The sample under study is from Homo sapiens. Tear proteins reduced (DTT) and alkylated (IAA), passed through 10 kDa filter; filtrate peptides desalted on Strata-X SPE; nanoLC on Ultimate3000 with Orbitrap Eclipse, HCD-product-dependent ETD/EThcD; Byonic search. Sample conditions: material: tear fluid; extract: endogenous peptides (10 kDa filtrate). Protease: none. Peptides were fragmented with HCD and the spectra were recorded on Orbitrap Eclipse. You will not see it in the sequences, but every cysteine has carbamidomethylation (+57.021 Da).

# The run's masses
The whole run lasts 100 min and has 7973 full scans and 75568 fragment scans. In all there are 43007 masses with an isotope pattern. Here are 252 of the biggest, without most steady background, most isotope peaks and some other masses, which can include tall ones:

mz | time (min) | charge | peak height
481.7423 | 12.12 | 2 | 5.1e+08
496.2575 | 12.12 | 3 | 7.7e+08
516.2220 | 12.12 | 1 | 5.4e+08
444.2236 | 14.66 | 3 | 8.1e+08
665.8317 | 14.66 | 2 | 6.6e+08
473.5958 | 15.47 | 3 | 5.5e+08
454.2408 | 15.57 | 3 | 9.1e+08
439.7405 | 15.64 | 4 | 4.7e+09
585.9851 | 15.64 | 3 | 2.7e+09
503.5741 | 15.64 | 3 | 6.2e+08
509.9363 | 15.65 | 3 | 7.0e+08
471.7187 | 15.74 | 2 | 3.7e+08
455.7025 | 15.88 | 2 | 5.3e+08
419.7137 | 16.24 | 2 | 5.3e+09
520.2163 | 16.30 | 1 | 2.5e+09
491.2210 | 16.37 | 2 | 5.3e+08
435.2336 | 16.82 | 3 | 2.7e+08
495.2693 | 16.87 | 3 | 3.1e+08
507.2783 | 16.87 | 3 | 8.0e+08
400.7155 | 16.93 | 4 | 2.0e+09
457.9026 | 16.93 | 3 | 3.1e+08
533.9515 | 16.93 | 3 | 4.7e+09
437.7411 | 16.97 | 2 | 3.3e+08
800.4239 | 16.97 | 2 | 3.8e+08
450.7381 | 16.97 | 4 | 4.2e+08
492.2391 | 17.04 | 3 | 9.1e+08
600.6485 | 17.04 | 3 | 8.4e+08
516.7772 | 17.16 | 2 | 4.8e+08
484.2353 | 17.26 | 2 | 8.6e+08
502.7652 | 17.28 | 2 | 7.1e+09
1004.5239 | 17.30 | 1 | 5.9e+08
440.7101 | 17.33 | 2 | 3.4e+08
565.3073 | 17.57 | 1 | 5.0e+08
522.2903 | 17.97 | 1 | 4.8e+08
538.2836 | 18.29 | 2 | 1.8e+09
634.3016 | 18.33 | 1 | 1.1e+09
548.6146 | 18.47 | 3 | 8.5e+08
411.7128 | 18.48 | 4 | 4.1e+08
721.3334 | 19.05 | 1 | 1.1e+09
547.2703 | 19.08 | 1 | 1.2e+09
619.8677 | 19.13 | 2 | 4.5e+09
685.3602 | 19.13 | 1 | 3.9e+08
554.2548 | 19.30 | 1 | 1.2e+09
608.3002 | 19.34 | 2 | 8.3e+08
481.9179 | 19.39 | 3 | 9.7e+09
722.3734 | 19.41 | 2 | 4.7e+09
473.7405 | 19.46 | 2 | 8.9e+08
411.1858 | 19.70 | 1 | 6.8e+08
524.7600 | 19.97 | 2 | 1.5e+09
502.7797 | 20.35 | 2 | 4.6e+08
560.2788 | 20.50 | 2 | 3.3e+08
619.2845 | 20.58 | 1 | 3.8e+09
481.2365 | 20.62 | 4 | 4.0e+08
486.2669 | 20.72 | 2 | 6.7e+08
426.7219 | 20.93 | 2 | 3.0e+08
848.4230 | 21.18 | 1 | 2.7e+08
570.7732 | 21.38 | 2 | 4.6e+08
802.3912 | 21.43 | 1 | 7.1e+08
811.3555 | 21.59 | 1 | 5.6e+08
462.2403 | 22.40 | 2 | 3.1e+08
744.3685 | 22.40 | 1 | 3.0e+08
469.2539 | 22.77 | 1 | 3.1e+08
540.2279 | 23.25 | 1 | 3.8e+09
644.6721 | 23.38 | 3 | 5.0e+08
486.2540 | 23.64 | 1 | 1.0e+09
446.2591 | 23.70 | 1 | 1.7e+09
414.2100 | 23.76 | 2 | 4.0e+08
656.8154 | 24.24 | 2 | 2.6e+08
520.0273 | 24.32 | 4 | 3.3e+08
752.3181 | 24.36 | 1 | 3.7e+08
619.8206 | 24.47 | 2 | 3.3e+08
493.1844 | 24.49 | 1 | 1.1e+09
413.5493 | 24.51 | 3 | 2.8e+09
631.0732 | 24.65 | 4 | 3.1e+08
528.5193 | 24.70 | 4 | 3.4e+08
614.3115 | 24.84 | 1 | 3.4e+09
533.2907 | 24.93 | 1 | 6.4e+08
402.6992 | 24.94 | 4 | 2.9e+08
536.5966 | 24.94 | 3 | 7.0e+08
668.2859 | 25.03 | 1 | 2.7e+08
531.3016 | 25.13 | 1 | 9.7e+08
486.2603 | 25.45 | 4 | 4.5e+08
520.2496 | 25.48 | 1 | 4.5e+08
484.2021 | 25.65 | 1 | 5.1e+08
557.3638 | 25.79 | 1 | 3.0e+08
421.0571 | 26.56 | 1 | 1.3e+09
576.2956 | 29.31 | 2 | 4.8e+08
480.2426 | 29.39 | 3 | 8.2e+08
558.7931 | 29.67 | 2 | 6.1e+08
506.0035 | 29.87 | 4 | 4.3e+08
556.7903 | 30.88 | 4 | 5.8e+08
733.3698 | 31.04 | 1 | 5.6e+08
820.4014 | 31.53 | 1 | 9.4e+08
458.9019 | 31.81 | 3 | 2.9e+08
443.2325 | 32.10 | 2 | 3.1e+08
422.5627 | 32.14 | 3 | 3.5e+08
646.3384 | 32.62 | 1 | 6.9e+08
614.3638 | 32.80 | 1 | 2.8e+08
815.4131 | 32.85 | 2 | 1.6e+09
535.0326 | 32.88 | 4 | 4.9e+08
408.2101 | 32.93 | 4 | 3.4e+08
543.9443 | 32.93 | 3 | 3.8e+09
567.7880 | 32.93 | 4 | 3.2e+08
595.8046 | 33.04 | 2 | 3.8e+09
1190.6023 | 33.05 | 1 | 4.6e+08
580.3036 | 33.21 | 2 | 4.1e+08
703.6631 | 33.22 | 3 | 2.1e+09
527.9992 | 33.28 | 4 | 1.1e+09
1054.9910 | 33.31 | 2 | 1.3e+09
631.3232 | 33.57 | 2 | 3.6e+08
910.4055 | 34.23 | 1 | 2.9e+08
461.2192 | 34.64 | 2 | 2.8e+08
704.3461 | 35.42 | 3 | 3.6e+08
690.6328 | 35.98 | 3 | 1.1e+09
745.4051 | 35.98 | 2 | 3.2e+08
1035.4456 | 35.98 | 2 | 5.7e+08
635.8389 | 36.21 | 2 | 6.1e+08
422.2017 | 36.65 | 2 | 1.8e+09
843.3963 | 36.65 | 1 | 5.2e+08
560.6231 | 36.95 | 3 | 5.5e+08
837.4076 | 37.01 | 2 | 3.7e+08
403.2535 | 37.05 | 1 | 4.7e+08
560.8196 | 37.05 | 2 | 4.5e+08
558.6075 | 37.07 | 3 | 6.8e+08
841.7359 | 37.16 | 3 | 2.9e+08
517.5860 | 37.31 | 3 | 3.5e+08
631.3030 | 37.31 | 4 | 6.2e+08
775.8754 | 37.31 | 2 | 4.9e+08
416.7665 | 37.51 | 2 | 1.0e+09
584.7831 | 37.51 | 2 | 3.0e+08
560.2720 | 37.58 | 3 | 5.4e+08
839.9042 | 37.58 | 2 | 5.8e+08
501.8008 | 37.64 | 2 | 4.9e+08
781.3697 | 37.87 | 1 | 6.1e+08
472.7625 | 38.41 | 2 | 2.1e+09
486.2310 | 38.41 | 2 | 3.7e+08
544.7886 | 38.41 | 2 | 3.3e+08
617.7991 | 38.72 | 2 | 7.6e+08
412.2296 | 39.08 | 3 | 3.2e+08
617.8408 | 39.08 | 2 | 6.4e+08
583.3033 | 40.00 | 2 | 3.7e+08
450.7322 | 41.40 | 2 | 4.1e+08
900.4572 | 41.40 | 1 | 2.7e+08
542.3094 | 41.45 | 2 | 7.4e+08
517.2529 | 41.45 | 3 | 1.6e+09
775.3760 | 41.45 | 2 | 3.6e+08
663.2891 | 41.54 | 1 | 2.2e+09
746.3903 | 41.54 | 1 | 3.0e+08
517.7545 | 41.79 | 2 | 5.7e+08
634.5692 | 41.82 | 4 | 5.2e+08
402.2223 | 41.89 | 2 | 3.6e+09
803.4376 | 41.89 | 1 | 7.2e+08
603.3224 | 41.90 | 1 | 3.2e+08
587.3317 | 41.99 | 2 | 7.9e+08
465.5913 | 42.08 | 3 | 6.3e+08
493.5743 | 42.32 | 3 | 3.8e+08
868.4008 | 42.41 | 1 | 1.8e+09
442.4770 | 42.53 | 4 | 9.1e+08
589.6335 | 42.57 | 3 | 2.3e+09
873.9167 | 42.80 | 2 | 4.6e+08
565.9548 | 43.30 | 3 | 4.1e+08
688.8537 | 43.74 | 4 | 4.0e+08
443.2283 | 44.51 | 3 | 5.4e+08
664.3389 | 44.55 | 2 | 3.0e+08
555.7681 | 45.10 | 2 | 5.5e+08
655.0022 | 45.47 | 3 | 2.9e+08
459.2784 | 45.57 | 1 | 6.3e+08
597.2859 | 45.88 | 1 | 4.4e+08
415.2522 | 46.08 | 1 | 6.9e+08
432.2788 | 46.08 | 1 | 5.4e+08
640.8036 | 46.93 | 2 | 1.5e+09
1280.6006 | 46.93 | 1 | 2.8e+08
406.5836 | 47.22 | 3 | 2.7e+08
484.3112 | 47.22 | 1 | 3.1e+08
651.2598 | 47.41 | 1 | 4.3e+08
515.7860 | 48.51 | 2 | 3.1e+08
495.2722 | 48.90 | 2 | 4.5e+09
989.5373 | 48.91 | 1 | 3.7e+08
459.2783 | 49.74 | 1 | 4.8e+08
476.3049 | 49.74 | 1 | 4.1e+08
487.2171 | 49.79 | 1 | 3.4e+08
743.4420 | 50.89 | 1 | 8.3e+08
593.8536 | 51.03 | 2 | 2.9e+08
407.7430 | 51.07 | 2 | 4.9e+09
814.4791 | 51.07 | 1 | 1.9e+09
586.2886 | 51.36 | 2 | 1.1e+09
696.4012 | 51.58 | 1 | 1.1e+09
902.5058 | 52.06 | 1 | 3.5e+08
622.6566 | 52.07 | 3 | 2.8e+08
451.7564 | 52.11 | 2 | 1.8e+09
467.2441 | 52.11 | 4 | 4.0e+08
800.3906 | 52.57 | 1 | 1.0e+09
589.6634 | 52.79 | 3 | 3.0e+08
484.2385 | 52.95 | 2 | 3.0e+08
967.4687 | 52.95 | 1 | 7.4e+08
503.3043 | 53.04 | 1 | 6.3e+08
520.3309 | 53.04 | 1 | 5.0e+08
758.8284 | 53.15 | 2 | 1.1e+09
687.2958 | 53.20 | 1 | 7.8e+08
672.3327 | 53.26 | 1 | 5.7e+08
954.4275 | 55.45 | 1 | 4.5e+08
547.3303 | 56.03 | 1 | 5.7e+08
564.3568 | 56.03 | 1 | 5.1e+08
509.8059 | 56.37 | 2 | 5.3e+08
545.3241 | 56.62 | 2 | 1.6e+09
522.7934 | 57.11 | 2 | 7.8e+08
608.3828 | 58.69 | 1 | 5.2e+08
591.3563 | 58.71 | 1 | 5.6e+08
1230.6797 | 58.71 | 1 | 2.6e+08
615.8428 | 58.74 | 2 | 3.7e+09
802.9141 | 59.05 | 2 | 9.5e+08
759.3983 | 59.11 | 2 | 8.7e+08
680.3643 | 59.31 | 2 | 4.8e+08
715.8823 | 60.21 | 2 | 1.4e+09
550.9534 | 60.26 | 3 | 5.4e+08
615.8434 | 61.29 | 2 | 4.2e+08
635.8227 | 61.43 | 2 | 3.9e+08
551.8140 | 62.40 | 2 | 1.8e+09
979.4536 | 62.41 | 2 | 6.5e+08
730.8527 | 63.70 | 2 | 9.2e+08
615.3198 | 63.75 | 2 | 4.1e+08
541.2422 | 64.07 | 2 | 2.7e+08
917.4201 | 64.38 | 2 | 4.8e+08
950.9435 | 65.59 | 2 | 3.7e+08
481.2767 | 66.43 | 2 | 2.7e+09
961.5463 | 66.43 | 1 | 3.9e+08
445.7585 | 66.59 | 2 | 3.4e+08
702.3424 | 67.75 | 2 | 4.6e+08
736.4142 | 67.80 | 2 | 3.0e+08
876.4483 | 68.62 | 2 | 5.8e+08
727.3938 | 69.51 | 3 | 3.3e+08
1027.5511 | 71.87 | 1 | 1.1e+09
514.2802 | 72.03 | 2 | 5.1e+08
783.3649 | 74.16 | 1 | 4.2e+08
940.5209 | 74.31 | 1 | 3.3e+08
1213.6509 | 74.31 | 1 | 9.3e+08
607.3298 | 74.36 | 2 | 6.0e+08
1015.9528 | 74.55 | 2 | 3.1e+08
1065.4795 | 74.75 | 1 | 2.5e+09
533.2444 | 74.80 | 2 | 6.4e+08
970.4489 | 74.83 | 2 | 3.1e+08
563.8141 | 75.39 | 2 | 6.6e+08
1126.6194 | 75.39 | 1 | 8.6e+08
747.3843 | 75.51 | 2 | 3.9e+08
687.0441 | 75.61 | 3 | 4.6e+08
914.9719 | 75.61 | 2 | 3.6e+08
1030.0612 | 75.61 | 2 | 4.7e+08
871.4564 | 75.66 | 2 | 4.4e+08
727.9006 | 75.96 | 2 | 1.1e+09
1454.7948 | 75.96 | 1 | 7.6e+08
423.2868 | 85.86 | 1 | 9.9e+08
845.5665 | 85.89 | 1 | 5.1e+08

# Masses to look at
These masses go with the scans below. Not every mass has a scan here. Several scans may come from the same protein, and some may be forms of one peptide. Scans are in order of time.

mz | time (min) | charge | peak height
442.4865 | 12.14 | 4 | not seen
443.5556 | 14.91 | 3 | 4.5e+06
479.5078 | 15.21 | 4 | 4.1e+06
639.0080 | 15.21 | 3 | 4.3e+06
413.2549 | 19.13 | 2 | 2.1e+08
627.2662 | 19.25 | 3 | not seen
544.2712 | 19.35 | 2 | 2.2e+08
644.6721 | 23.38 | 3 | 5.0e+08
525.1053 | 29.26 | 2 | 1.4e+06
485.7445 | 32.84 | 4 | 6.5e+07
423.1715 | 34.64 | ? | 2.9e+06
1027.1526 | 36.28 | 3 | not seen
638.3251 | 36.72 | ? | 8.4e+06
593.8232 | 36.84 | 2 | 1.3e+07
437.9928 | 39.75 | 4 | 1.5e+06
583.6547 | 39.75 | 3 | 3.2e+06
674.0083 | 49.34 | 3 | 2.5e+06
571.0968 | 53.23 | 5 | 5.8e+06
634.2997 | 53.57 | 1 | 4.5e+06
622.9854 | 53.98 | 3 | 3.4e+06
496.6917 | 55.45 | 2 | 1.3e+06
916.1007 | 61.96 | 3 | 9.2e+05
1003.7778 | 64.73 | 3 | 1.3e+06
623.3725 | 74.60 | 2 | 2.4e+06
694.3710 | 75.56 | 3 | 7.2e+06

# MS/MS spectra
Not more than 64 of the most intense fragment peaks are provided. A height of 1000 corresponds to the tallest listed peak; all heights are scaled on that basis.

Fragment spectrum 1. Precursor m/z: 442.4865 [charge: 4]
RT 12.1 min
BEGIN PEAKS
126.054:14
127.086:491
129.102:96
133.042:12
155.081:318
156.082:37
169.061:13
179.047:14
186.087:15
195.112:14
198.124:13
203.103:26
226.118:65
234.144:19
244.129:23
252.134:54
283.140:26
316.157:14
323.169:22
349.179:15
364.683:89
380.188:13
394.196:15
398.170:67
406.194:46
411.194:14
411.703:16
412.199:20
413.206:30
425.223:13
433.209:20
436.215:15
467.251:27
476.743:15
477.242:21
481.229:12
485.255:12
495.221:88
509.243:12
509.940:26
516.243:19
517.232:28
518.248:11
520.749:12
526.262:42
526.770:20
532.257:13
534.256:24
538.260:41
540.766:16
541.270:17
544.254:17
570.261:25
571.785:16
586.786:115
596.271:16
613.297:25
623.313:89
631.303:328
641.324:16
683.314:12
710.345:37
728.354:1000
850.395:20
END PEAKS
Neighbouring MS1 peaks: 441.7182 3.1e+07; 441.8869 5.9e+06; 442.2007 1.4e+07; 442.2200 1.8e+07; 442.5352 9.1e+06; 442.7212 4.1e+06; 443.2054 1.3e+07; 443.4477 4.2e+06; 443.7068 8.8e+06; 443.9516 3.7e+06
Assigned peaks:
mz,ion
244.129,y2
526.262,y6
155.081,b2
226.118,b3
283.140,b4
380.188,b5
127.086,a2
198.124,a3
323.169,internal-PAGP
Interpretation: GPAGPAGPVGPVGARGPAGPQ 0.45; else PAGPAGPVGPVGARGPAGPQG 0.20
Source protein: Collagen alpha-1(I) chain (COL1A1, P02452), if the peptide is right

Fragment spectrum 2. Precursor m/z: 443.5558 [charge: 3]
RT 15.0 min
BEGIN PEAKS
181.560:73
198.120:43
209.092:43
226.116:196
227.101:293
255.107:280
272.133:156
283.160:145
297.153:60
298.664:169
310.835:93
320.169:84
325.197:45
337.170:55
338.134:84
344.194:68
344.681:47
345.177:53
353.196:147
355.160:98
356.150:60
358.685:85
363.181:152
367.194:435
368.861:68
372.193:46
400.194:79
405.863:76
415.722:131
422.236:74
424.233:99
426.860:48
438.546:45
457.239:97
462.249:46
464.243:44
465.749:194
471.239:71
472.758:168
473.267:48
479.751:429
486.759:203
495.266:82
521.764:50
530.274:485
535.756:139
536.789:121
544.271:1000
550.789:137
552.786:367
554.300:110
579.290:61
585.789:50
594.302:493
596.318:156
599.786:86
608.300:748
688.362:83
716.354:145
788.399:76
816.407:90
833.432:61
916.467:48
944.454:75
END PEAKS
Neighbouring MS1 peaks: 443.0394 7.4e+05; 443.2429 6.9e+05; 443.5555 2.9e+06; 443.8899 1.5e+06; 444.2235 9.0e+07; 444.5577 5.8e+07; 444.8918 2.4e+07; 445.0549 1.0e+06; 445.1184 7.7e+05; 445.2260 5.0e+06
Assigned peaks: -
Interpretation: none found

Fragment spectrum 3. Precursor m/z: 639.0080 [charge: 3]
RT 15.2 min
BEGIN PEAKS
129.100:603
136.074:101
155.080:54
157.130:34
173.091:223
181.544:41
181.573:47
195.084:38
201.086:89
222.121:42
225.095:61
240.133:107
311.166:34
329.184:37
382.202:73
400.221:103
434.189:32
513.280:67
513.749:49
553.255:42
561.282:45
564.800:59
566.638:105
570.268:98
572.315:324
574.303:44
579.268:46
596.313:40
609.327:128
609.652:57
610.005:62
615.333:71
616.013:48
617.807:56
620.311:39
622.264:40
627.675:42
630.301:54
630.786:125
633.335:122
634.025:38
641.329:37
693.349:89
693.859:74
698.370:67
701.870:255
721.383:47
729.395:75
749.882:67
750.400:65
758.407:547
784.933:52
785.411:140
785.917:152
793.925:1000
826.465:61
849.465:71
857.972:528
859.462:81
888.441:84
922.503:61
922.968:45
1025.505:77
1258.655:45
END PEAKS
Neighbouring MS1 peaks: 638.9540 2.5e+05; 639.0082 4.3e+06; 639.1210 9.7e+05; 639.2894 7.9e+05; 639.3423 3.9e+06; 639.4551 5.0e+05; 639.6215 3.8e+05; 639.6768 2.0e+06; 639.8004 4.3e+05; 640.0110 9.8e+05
Assigned peaks:
mz,ion
570.268,y4
698.370,y5
826.465,y6
701.870,y10++
758.407,y11++
793.925,y12++
857.972,y13++
572.315,y13+++
922.503,y14++
615.333,y14+++
201.086,b2
329.184,b3
400.221,b4
609.327,b10++
564.800,y8-NH3++
693.349,y10-NH3++
749.882,y11-NH3++
784.933,y12-H2O++
785.411,y12-NH3++
849.465,y13-NH3++
311.166,b3-H2O
382.202,b4-H2O
173.091,a2
633.335,precursor-NH3+++
136.074,Y immonium
785.917,y12-NH3++ isotope
Interpretation: AEKALQEYRKKHREE 0.99
Source protein: Clusterin (CLU, P10909)

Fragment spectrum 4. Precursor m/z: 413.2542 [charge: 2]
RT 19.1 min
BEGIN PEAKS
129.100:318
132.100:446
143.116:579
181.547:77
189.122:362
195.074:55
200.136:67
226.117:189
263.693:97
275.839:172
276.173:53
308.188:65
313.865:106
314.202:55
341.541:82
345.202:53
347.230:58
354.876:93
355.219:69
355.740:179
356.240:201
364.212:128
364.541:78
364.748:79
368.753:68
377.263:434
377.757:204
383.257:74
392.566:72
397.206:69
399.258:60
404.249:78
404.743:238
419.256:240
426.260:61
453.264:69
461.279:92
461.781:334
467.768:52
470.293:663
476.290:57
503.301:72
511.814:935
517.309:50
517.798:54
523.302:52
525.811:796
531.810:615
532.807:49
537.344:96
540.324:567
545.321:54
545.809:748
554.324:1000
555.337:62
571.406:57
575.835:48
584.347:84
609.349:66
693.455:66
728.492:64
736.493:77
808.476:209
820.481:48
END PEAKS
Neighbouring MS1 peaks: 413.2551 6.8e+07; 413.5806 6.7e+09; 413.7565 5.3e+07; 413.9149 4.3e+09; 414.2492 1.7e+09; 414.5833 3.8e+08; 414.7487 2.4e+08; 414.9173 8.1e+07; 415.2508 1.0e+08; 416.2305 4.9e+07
Assigned peaks: -
Interpretation: none found

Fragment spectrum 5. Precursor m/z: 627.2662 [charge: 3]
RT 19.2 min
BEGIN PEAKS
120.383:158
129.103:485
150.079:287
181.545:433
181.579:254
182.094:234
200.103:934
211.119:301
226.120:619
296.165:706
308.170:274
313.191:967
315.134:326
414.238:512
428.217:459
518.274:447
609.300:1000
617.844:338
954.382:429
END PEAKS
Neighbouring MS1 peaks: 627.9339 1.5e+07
Assigned peaks: -
Interpretation: unassigned

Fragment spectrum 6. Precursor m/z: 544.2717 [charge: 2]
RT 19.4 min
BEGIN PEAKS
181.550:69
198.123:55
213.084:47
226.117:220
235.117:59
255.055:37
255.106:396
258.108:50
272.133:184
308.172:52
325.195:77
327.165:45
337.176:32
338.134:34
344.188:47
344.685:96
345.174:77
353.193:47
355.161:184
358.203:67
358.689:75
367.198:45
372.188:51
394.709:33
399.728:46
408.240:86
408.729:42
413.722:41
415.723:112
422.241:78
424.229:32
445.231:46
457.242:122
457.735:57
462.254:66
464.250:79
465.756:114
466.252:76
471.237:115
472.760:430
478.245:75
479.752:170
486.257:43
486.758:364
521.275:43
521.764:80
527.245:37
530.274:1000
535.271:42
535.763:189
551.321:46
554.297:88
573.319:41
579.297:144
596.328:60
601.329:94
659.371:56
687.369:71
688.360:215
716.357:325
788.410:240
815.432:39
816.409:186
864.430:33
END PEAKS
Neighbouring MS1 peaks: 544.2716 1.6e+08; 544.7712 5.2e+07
Assigned peaks: -
Interpretation: unassigned

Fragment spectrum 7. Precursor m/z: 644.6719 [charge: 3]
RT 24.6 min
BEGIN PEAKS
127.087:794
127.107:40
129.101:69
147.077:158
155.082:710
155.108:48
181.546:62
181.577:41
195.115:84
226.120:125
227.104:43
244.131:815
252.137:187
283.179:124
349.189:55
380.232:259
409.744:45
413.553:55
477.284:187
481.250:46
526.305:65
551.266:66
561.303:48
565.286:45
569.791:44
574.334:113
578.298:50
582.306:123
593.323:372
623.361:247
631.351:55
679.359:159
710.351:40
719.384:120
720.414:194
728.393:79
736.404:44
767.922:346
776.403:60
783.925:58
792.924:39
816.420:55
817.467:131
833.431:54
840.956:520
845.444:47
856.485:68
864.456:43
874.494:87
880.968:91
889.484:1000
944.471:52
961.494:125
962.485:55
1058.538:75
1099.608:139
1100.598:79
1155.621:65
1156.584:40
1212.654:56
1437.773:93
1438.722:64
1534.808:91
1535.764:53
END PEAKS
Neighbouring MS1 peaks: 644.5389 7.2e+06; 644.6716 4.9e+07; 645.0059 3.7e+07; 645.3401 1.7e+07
Assigned peaks: -
Interpretation: no confident match

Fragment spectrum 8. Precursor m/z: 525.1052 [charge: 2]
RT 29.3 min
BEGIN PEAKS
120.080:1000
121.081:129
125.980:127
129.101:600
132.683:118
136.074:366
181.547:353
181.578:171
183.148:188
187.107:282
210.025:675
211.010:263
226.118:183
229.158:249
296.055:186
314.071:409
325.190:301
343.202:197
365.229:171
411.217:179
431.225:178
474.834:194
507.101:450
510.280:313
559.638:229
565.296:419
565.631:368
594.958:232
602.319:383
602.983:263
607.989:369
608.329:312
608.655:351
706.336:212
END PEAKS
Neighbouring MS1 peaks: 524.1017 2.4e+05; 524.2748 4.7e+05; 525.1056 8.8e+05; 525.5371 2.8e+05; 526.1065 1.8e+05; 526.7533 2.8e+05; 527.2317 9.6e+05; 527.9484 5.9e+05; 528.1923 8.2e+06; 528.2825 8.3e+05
Assigned peaks: -
Interpretation: none found

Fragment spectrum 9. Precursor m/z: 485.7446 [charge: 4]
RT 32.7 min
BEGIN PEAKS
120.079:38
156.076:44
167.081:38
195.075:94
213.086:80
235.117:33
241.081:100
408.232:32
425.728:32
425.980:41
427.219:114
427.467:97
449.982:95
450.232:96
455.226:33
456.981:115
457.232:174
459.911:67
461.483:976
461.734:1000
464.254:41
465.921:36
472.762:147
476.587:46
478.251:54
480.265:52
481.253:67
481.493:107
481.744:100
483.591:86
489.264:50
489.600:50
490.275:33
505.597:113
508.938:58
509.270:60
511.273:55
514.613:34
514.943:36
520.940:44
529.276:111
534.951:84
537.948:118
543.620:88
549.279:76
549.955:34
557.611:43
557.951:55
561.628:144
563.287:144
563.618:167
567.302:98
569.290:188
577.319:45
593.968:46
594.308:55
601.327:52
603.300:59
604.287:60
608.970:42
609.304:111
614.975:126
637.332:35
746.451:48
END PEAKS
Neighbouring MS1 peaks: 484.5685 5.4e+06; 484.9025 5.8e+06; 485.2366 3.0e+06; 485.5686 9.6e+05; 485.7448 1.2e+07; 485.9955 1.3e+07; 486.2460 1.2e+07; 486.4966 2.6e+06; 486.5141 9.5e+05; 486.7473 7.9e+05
Assigned peaks:
mz,ion
156.076,y1
480.265,y4
577.319,y5
609.304,y18+++
457.232,y18++++
461.734,b9++
563.287,b17+++
235.117,y2-H2O
549.279,y11-H2O++
481.493,precursor-NH3++++
481.744,precursor-NH3++++ isotope
563.618,b17+++ isotope
Interpretation: NKEVPGEAPAPSADPARPH 0.85
Source protein: Zinc finger protein 771 (ZNF771, Q7L3S4)

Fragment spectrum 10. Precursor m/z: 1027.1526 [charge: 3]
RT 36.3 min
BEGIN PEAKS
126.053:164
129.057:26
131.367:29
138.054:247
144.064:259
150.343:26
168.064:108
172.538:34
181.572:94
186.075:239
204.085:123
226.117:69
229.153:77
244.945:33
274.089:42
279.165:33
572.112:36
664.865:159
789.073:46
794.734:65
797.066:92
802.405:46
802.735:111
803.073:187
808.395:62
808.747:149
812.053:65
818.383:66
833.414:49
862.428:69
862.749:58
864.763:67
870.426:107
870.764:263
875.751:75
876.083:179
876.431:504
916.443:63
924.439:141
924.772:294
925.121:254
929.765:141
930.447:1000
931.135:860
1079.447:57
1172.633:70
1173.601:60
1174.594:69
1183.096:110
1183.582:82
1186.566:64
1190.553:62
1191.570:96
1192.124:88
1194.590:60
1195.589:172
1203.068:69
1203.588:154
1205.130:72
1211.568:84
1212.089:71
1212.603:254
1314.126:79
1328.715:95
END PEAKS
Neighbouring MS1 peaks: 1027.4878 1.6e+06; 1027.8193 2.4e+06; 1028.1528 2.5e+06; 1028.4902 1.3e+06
Assigned peaks: -
Interpretation: no peptide assigned

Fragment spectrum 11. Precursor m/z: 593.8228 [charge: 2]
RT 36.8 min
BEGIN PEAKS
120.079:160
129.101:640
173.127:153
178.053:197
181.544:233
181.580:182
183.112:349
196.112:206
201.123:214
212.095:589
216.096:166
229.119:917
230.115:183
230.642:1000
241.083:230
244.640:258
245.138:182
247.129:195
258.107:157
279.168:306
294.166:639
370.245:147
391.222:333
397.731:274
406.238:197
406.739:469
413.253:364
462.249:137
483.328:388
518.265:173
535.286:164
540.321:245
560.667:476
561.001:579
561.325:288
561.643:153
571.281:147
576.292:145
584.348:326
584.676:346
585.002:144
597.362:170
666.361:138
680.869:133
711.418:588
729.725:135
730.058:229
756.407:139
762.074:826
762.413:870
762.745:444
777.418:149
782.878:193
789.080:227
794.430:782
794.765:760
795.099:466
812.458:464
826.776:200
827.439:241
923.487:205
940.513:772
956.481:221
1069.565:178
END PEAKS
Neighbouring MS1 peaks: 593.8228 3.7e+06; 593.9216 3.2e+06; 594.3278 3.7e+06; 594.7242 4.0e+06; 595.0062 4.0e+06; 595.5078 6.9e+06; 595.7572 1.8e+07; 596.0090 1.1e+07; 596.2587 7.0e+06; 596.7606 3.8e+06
Assigned peaks:
mz,ion
247.129,y2
370.245,b4
483.328,b5
597.362,b7
711.418,b8
812.458,b9
406.739,b9++
940.513,b10
1069.565,b11
535.286,b11++
229.119,y2-H2O
397.731,b9-H2O++
923.487,b10-NH3
462.249,b10-NH3++
Interpretation: KLGALGGNTQEV 0.99
Source protein: Pancreatic adenocarcinoma up-regulated factor (ZG16B, Q96DA0)

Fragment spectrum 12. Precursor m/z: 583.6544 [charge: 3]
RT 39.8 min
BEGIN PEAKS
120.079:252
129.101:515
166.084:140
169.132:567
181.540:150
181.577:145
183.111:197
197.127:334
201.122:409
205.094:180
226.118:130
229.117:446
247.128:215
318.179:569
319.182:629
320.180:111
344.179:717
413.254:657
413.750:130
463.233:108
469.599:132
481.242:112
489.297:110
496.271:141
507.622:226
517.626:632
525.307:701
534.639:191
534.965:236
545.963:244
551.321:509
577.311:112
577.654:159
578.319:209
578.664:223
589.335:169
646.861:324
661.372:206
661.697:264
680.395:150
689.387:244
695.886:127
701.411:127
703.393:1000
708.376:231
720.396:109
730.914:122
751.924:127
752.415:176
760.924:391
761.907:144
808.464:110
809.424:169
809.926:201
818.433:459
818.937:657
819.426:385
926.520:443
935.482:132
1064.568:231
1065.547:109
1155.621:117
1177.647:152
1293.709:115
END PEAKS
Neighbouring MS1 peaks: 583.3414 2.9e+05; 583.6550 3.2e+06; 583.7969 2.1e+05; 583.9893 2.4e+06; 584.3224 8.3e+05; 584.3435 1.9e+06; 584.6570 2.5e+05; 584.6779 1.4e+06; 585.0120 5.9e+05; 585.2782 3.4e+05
Assigned peaks:
mz,ion
247.128,y2
344.179,y3
481.242,y4
708.376,y6
935.482,y8
646.861,y11++
760.924,y13++
818.433,y14++
545.963,y14+++
229.117,b2
1155.621,b10
578.319,b10++
703.393,b12++
751.924,b13++
463.233,y4-H2O
752.415,y13-NH3++
809.424,y14-H2O++
809.926,y14-NH3++
201.122,a2
577.654,precursor-H2O+++
818.937,y14++ isotope
Interpretation: IDIDKTKVQNIHPVE 0.99
Source protein: Nucleobindin-2 (NUCB2, P80303)

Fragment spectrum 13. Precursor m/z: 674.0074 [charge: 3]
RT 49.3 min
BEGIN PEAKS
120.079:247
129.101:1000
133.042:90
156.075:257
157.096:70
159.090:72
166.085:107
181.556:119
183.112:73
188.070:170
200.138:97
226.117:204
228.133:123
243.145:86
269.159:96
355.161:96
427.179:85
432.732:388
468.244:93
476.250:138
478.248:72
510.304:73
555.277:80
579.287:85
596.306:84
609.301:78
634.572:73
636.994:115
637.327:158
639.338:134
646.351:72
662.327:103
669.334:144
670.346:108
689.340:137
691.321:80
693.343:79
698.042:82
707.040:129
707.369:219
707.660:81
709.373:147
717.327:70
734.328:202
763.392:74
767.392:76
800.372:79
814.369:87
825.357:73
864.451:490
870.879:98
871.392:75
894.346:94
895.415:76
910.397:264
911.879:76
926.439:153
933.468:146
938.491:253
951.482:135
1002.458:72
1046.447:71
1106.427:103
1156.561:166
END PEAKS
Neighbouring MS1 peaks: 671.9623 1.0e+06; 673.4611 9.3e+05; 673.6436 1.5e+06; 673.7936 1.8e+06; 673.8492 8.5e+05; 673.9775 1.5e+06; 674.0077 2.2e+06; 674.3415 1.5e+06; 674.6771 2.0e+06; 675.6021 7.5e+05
Assigned peaks:
mz,ion
156.075,y1
269.159,y2
510.304,y4
639.338,y5
767.392,y6
864.451,y7
432.732,y7++
951.482,y8
476.250,y8++
157.096,b2
938.491,b9
1156.561,b11
933.468,y8-H2O
129.101,a2
355.161,internal-PQE
427.179,internal-PEAE
468.244,internal-PQEL
Interpretation: GVINKPEAEMSPQELQLH 0.99
Source protein: Multiple coagulation factor deficiency protein 2 (MCFD2, Q8NI22)

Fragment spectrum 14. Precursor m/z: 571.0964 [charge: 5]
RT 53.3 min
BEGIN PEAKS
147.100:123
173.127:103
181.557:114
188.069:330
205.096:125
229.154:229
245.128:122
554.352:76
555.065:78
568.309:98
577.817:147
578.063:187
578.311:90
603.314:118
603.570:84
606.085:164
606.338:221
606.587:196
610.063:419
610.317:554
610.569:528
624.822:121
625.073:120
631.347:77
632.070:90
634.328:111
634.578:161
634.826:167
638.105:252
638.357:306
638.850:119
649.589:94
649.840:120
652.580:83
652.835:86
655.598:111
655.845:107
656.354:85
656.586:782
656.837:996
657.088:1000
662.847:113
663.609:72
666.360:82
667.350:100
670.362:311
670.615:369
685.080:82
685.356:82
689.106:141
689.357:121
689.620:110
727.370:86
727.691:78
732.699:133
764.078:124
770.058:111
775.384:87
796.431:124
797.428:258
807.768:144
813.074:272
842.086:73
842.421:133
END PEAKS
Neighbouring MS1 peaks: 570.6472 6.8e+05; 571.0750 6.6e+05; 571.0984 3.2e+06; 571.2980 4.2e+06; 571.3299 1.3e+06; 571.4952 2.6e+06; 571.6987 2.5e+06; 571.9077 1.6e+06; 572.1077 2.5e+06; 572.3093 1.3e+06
Assigned peaks: -
Interpretation: no peptide assigned

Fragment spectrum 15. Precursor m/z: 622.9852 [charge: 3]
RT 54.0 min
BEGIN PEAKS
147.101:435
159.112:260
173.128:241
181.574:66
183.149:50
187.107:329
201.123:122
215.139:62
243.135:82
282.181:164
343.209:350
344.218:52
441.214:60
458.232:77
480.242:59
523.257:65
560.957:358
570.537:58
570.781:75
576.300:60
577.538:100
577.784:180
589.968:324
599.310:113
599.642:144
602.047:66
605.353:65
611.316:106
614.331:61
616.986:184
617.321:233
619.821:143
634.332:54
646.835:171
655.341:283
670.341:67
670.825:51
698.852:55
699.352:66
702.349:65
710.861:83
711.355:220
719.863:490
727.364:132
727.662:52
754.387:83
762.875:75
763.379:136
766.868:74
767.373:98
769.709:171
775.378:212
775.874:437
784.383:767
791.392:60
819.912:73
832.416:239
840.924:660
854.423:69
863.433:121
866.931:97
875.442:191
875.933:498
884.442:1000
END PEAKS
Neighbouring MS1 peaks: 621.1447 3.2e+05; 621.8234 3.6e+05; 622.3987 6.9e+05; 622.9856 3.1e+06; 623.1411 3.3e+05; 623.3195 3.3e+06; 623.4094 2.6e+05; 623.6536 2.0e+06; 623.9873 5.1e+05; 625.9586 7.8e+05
Assigned peaks:
mz,ion
791.392,y7
619.821,y12++
670.341,y13++
698.852,y14++
762.875,y15++
840.924,y16++
560.957,y16+++
884.442,y17++
589.968,y17+++
187.107,b2
343.209,b3
875.442,b17++
832.416,y16-NH3++
875.933,y17-NH3++
611.316,b6-H2O
866.931,b17-NH3++
159.112,a2
616.986,precursor-H2O+++
617.321,precursor-NH3+++
699.352,y14++ isotope
763.379,y15++ isotope
Interpretation: VSRQGTVAGYGMVARESV 0.70
Source protein: N-lysine methyltransferase SETD6 (SETD6, Q8TBK2), if the peptide is right

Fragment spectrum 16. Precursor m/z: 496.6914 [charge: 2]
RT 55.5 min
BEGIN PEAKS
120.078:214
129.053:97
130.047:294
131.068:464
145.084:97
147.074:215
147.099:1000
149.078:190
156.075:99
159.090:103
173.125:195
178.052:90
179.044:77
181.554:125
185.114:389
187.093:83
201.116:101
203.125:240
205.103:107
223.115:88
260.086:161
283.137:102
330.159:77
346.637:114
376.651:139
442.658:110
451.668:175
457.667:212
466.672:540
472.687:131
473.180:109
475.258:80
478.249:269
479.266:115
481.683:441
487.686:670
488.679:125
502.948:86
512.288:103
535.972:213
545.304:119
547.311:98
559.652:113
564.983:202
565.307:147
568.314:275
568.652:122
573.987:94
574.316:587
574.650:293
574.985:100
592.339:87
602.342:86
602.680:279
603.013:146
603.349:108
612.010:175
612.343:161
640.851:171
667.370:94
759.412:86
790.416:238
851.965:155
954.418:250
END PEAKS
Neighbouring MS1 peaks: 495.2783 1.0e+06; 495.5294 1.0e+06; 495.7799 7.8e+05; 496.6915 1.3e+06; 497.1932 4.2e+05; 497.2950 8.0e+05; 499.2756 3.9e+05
Assigned peaks: -
Interpretation: no peptide assigned

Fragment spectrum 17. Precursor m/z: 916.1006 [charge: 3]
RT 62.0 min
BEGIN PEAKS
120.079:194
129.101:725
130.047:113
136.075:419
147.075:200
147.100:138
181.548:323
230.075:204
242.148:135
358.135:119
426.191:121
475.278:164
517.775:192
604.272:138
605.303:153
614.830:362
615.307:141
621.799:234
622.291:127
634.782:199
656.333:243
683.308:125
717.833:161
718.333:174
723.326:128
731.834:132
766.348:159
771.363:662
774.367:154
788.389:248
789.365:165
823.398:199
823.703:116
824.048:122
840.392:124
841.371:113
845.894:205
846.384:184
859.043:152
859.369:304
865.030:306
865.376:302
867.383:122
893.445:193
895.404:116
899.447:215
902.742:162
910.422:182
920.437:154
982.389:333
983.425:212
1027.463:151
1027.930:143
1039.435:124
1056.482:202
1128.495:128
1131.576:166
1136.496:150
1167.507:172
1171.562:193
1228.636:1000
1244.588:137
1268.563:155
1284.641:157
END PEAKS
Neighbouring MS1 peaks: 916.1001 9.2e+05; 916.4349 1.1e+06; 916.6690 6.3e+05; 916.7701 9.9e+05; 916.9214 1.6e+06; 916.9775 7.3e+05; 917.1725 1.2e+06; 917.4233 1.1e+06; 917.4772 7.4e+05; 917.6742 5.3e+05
Assigned peaks:
mz,ion
147.075,y1
475.278,y4
1171.562,y10
1284.641,y11
656.333,b6
771.363,b7
899.447,b8
621.799,b11++
731.834,b13++
788.389,b14++
845.894,b15++
1027.463,b18++
1136.496,b20++
130.047,y1-NH3
242.148,y2-H2O
723.326,b13-NH3++
129.101,a2
910.422,precursor-NH3+++
120.079,F immonium
136.075,Y immonium
Interpretation: GVLRDDDKNNDGYIDYAEFAKSLQ 0.90
Source protein: Multiple coagulation factor deficiency protein 2 (MCFD2, Q8NI22)

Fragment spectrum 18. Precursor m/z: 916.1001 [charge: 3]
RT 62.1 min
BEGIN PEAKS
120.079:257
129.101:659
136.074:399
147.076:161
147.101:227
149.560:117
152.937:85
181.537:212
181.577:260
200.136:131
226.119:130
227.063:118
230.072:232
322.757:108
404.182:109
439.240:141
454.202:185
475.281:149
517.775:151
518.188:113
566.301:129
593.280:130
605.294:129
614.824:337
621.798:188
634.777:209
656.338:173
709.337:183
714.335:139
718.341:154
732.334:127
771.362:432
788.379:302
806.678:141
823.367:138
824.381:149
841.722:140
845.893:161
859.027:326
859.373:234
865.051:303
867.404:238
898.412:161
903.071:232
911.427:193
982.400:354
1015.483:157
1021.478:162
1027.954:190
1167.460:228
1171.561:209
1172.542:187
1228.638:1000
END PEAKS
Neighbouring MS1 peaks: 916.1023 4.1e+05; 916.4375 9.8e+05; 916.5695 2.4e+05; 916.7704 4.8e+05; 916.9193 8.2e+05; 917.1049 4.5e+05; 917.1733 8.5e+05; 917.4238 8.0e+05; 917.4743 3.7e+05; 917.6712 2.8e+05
The same precursor as scan 17 and at about the same time. Shared peaks include scan 17's b6, b7, b11++, b14++, b15++, y1, y4 and y10.
Assigned peaks:
mz,ion
147.076,y1
475.281,y4
1171.561,y10
867.404,y15++
656.338,b6
771.362,b7
621.798,b11++
788.379,b14++
845.893,b15++
129.101,a2
120.079,F immonium
136.074,Y immonium
Interpretation: GVLRDDDKNNDGYIDYAEFAKSLQ 0.90
Source protein: Multiple coagulation factor deficiency protein 2 (MCFD2, Q8NI22)

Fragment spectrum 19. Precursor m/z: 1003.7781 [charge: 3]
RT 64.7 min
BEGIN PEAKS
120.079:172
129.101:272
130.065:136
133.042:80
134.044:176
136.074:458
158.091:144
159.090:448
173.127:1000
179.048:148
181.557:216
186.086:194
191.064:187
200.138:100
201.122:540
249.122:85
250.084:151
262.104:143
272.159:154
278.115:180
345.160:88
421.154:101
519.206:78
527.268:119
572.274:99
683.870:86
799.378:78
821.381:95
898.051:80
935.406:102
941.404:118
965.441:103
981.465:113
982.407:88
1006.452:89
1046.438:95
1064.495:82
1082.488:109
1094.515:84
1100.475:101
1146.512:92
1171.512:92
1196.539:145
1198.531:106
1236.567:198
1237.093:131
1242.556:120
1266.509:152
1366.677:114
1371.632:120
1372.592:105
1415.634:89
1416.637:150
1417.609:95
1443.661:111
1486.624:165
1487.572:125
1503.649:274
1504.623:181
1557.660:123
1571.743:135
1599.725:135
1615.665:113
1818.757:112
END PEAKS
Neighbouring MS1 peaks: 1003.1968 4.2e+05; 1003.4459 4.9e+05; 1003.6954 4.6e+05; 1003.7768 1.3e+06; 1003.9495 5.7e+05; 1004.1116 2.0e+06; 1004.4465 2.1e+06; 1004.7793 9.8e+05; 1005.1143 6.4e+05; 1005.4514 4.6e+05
Assigned peaks: -
Interpretation: unknown

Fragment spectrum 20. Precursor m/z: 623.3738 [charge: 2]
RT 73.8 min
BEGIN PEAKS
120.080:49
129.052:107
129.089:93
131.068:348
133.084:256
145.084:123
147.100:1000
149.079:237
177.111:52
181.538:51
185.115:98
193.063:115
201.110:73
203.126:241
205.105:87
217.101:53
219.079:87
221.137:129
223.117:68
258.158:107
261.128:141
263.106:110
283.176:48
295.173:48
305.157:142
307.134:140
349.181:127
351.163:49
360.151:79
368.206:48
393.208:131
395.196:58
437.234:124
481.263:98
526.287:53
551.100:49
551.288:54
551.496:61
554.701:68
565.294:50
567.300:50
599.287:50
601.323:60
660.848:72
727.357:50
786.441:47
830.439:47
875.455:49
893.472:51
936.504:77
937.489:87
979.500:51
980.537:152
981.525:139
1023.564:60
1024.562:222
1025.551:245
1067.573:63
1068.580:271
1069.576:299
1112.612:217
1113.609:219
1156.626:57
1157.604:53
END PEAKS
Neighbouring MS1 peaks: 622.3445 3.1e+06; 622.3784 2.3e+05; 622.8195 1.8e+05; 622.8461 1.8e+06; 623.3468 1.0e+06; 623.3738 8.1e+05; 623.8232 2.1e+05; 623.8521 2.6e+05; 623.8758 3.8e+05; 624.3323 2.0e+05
Assigned peaks: -
Interpretation: not identified

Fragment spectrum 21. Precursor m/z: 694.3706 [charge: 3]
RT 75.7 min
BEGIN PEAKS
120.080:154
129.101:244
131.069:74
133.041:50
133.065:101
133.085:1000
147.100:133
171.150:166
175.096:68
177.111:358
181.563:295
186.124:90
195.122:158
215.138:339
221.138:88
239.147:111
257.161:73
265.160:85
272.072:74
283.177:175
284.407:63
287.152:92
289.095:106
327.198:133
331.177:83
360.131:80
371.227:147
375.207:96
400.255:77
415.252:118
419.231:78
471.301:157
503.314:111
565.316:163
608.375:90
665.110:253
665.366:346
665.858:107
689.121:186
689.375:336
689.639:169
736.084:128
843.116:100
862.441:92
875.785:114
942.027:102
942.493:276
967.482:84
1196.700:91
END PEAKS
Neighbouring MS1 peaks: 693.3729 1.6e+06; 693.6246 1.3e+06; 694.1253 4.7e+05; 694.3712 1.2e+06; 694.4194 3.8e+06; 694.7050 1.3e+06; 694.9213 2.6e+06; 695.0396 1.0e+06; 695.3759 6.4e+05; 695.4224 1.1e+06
Assigned peaks: -
Interpretation: none found

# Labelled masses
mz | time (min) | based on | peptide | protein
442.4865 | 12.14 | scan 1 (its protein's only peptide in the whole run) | GPAGPAGPVGPVGARGPAGPQ (only a guess) | COL1A1, if the peptide is right (rests on one peptide)
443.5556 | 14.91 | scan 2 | unlabelled | -
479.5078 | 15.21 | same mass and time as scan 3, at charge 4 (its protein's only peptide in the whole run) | AEKALQEYRKKHREE | CLU (rests on one peptide)
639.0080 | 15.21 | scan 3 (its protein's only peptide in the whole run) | AEKALQEYRKKHREE | CLU (rests on one peptide)
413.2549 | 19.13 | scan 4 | unlabelled | -
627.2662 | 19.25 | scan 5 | unlabelled | -
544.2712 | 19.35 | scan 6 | unlabelled | -
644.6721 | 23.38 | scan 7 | unlabelled | -
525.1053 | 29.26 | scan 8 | unlabelled | -
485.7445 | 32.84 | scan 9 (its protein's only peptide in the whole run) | NKEVPGEAPAPSADPARPH | ZNF771 (rests on one peptide)
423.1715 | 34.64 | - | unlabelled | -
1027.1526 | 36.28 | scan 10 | unlabelled | -
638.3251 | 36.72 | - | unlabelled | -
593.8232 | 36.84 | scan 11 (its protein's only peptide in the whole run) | KLGALGGNTQEV | ZG16B (rests on one peptide)
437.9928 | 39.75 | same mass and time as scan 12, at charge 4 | IDIDKTKVQNIHPVE | NUCB2
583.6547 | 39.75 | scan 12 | IDIDKTKVQNIHPVE | NUCB2
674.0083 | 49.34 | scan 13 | GVINKPEAEMSPQELQLH | MCFD2
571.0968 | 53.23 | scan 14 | unlabelled | -
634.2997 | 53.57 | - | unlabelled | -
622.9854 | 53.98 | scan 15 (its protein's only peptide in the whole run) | VSRQGTVAGYGMVARESV (uncertain) | SETD6, if the peptide is right (rests on one peptide)
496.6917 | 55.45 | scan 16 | unlabelled | -
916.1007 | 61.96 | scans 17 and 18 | GVLRDDDKNNDGYIDYAEFAKSLQ | MCFD2
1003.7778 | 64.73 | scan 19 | unlabelled | -
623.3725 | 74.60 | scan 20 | unlabelled | -
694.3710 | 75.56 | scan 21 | unlabelled | -

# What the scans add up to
- Scans 13, 17 and 18: 2 peptides of Multiple coagulation factor deficiency protein 2 (MCFD2, Q8NI22). These scans cover residues 58-75 and 123-146 of its 146 residues.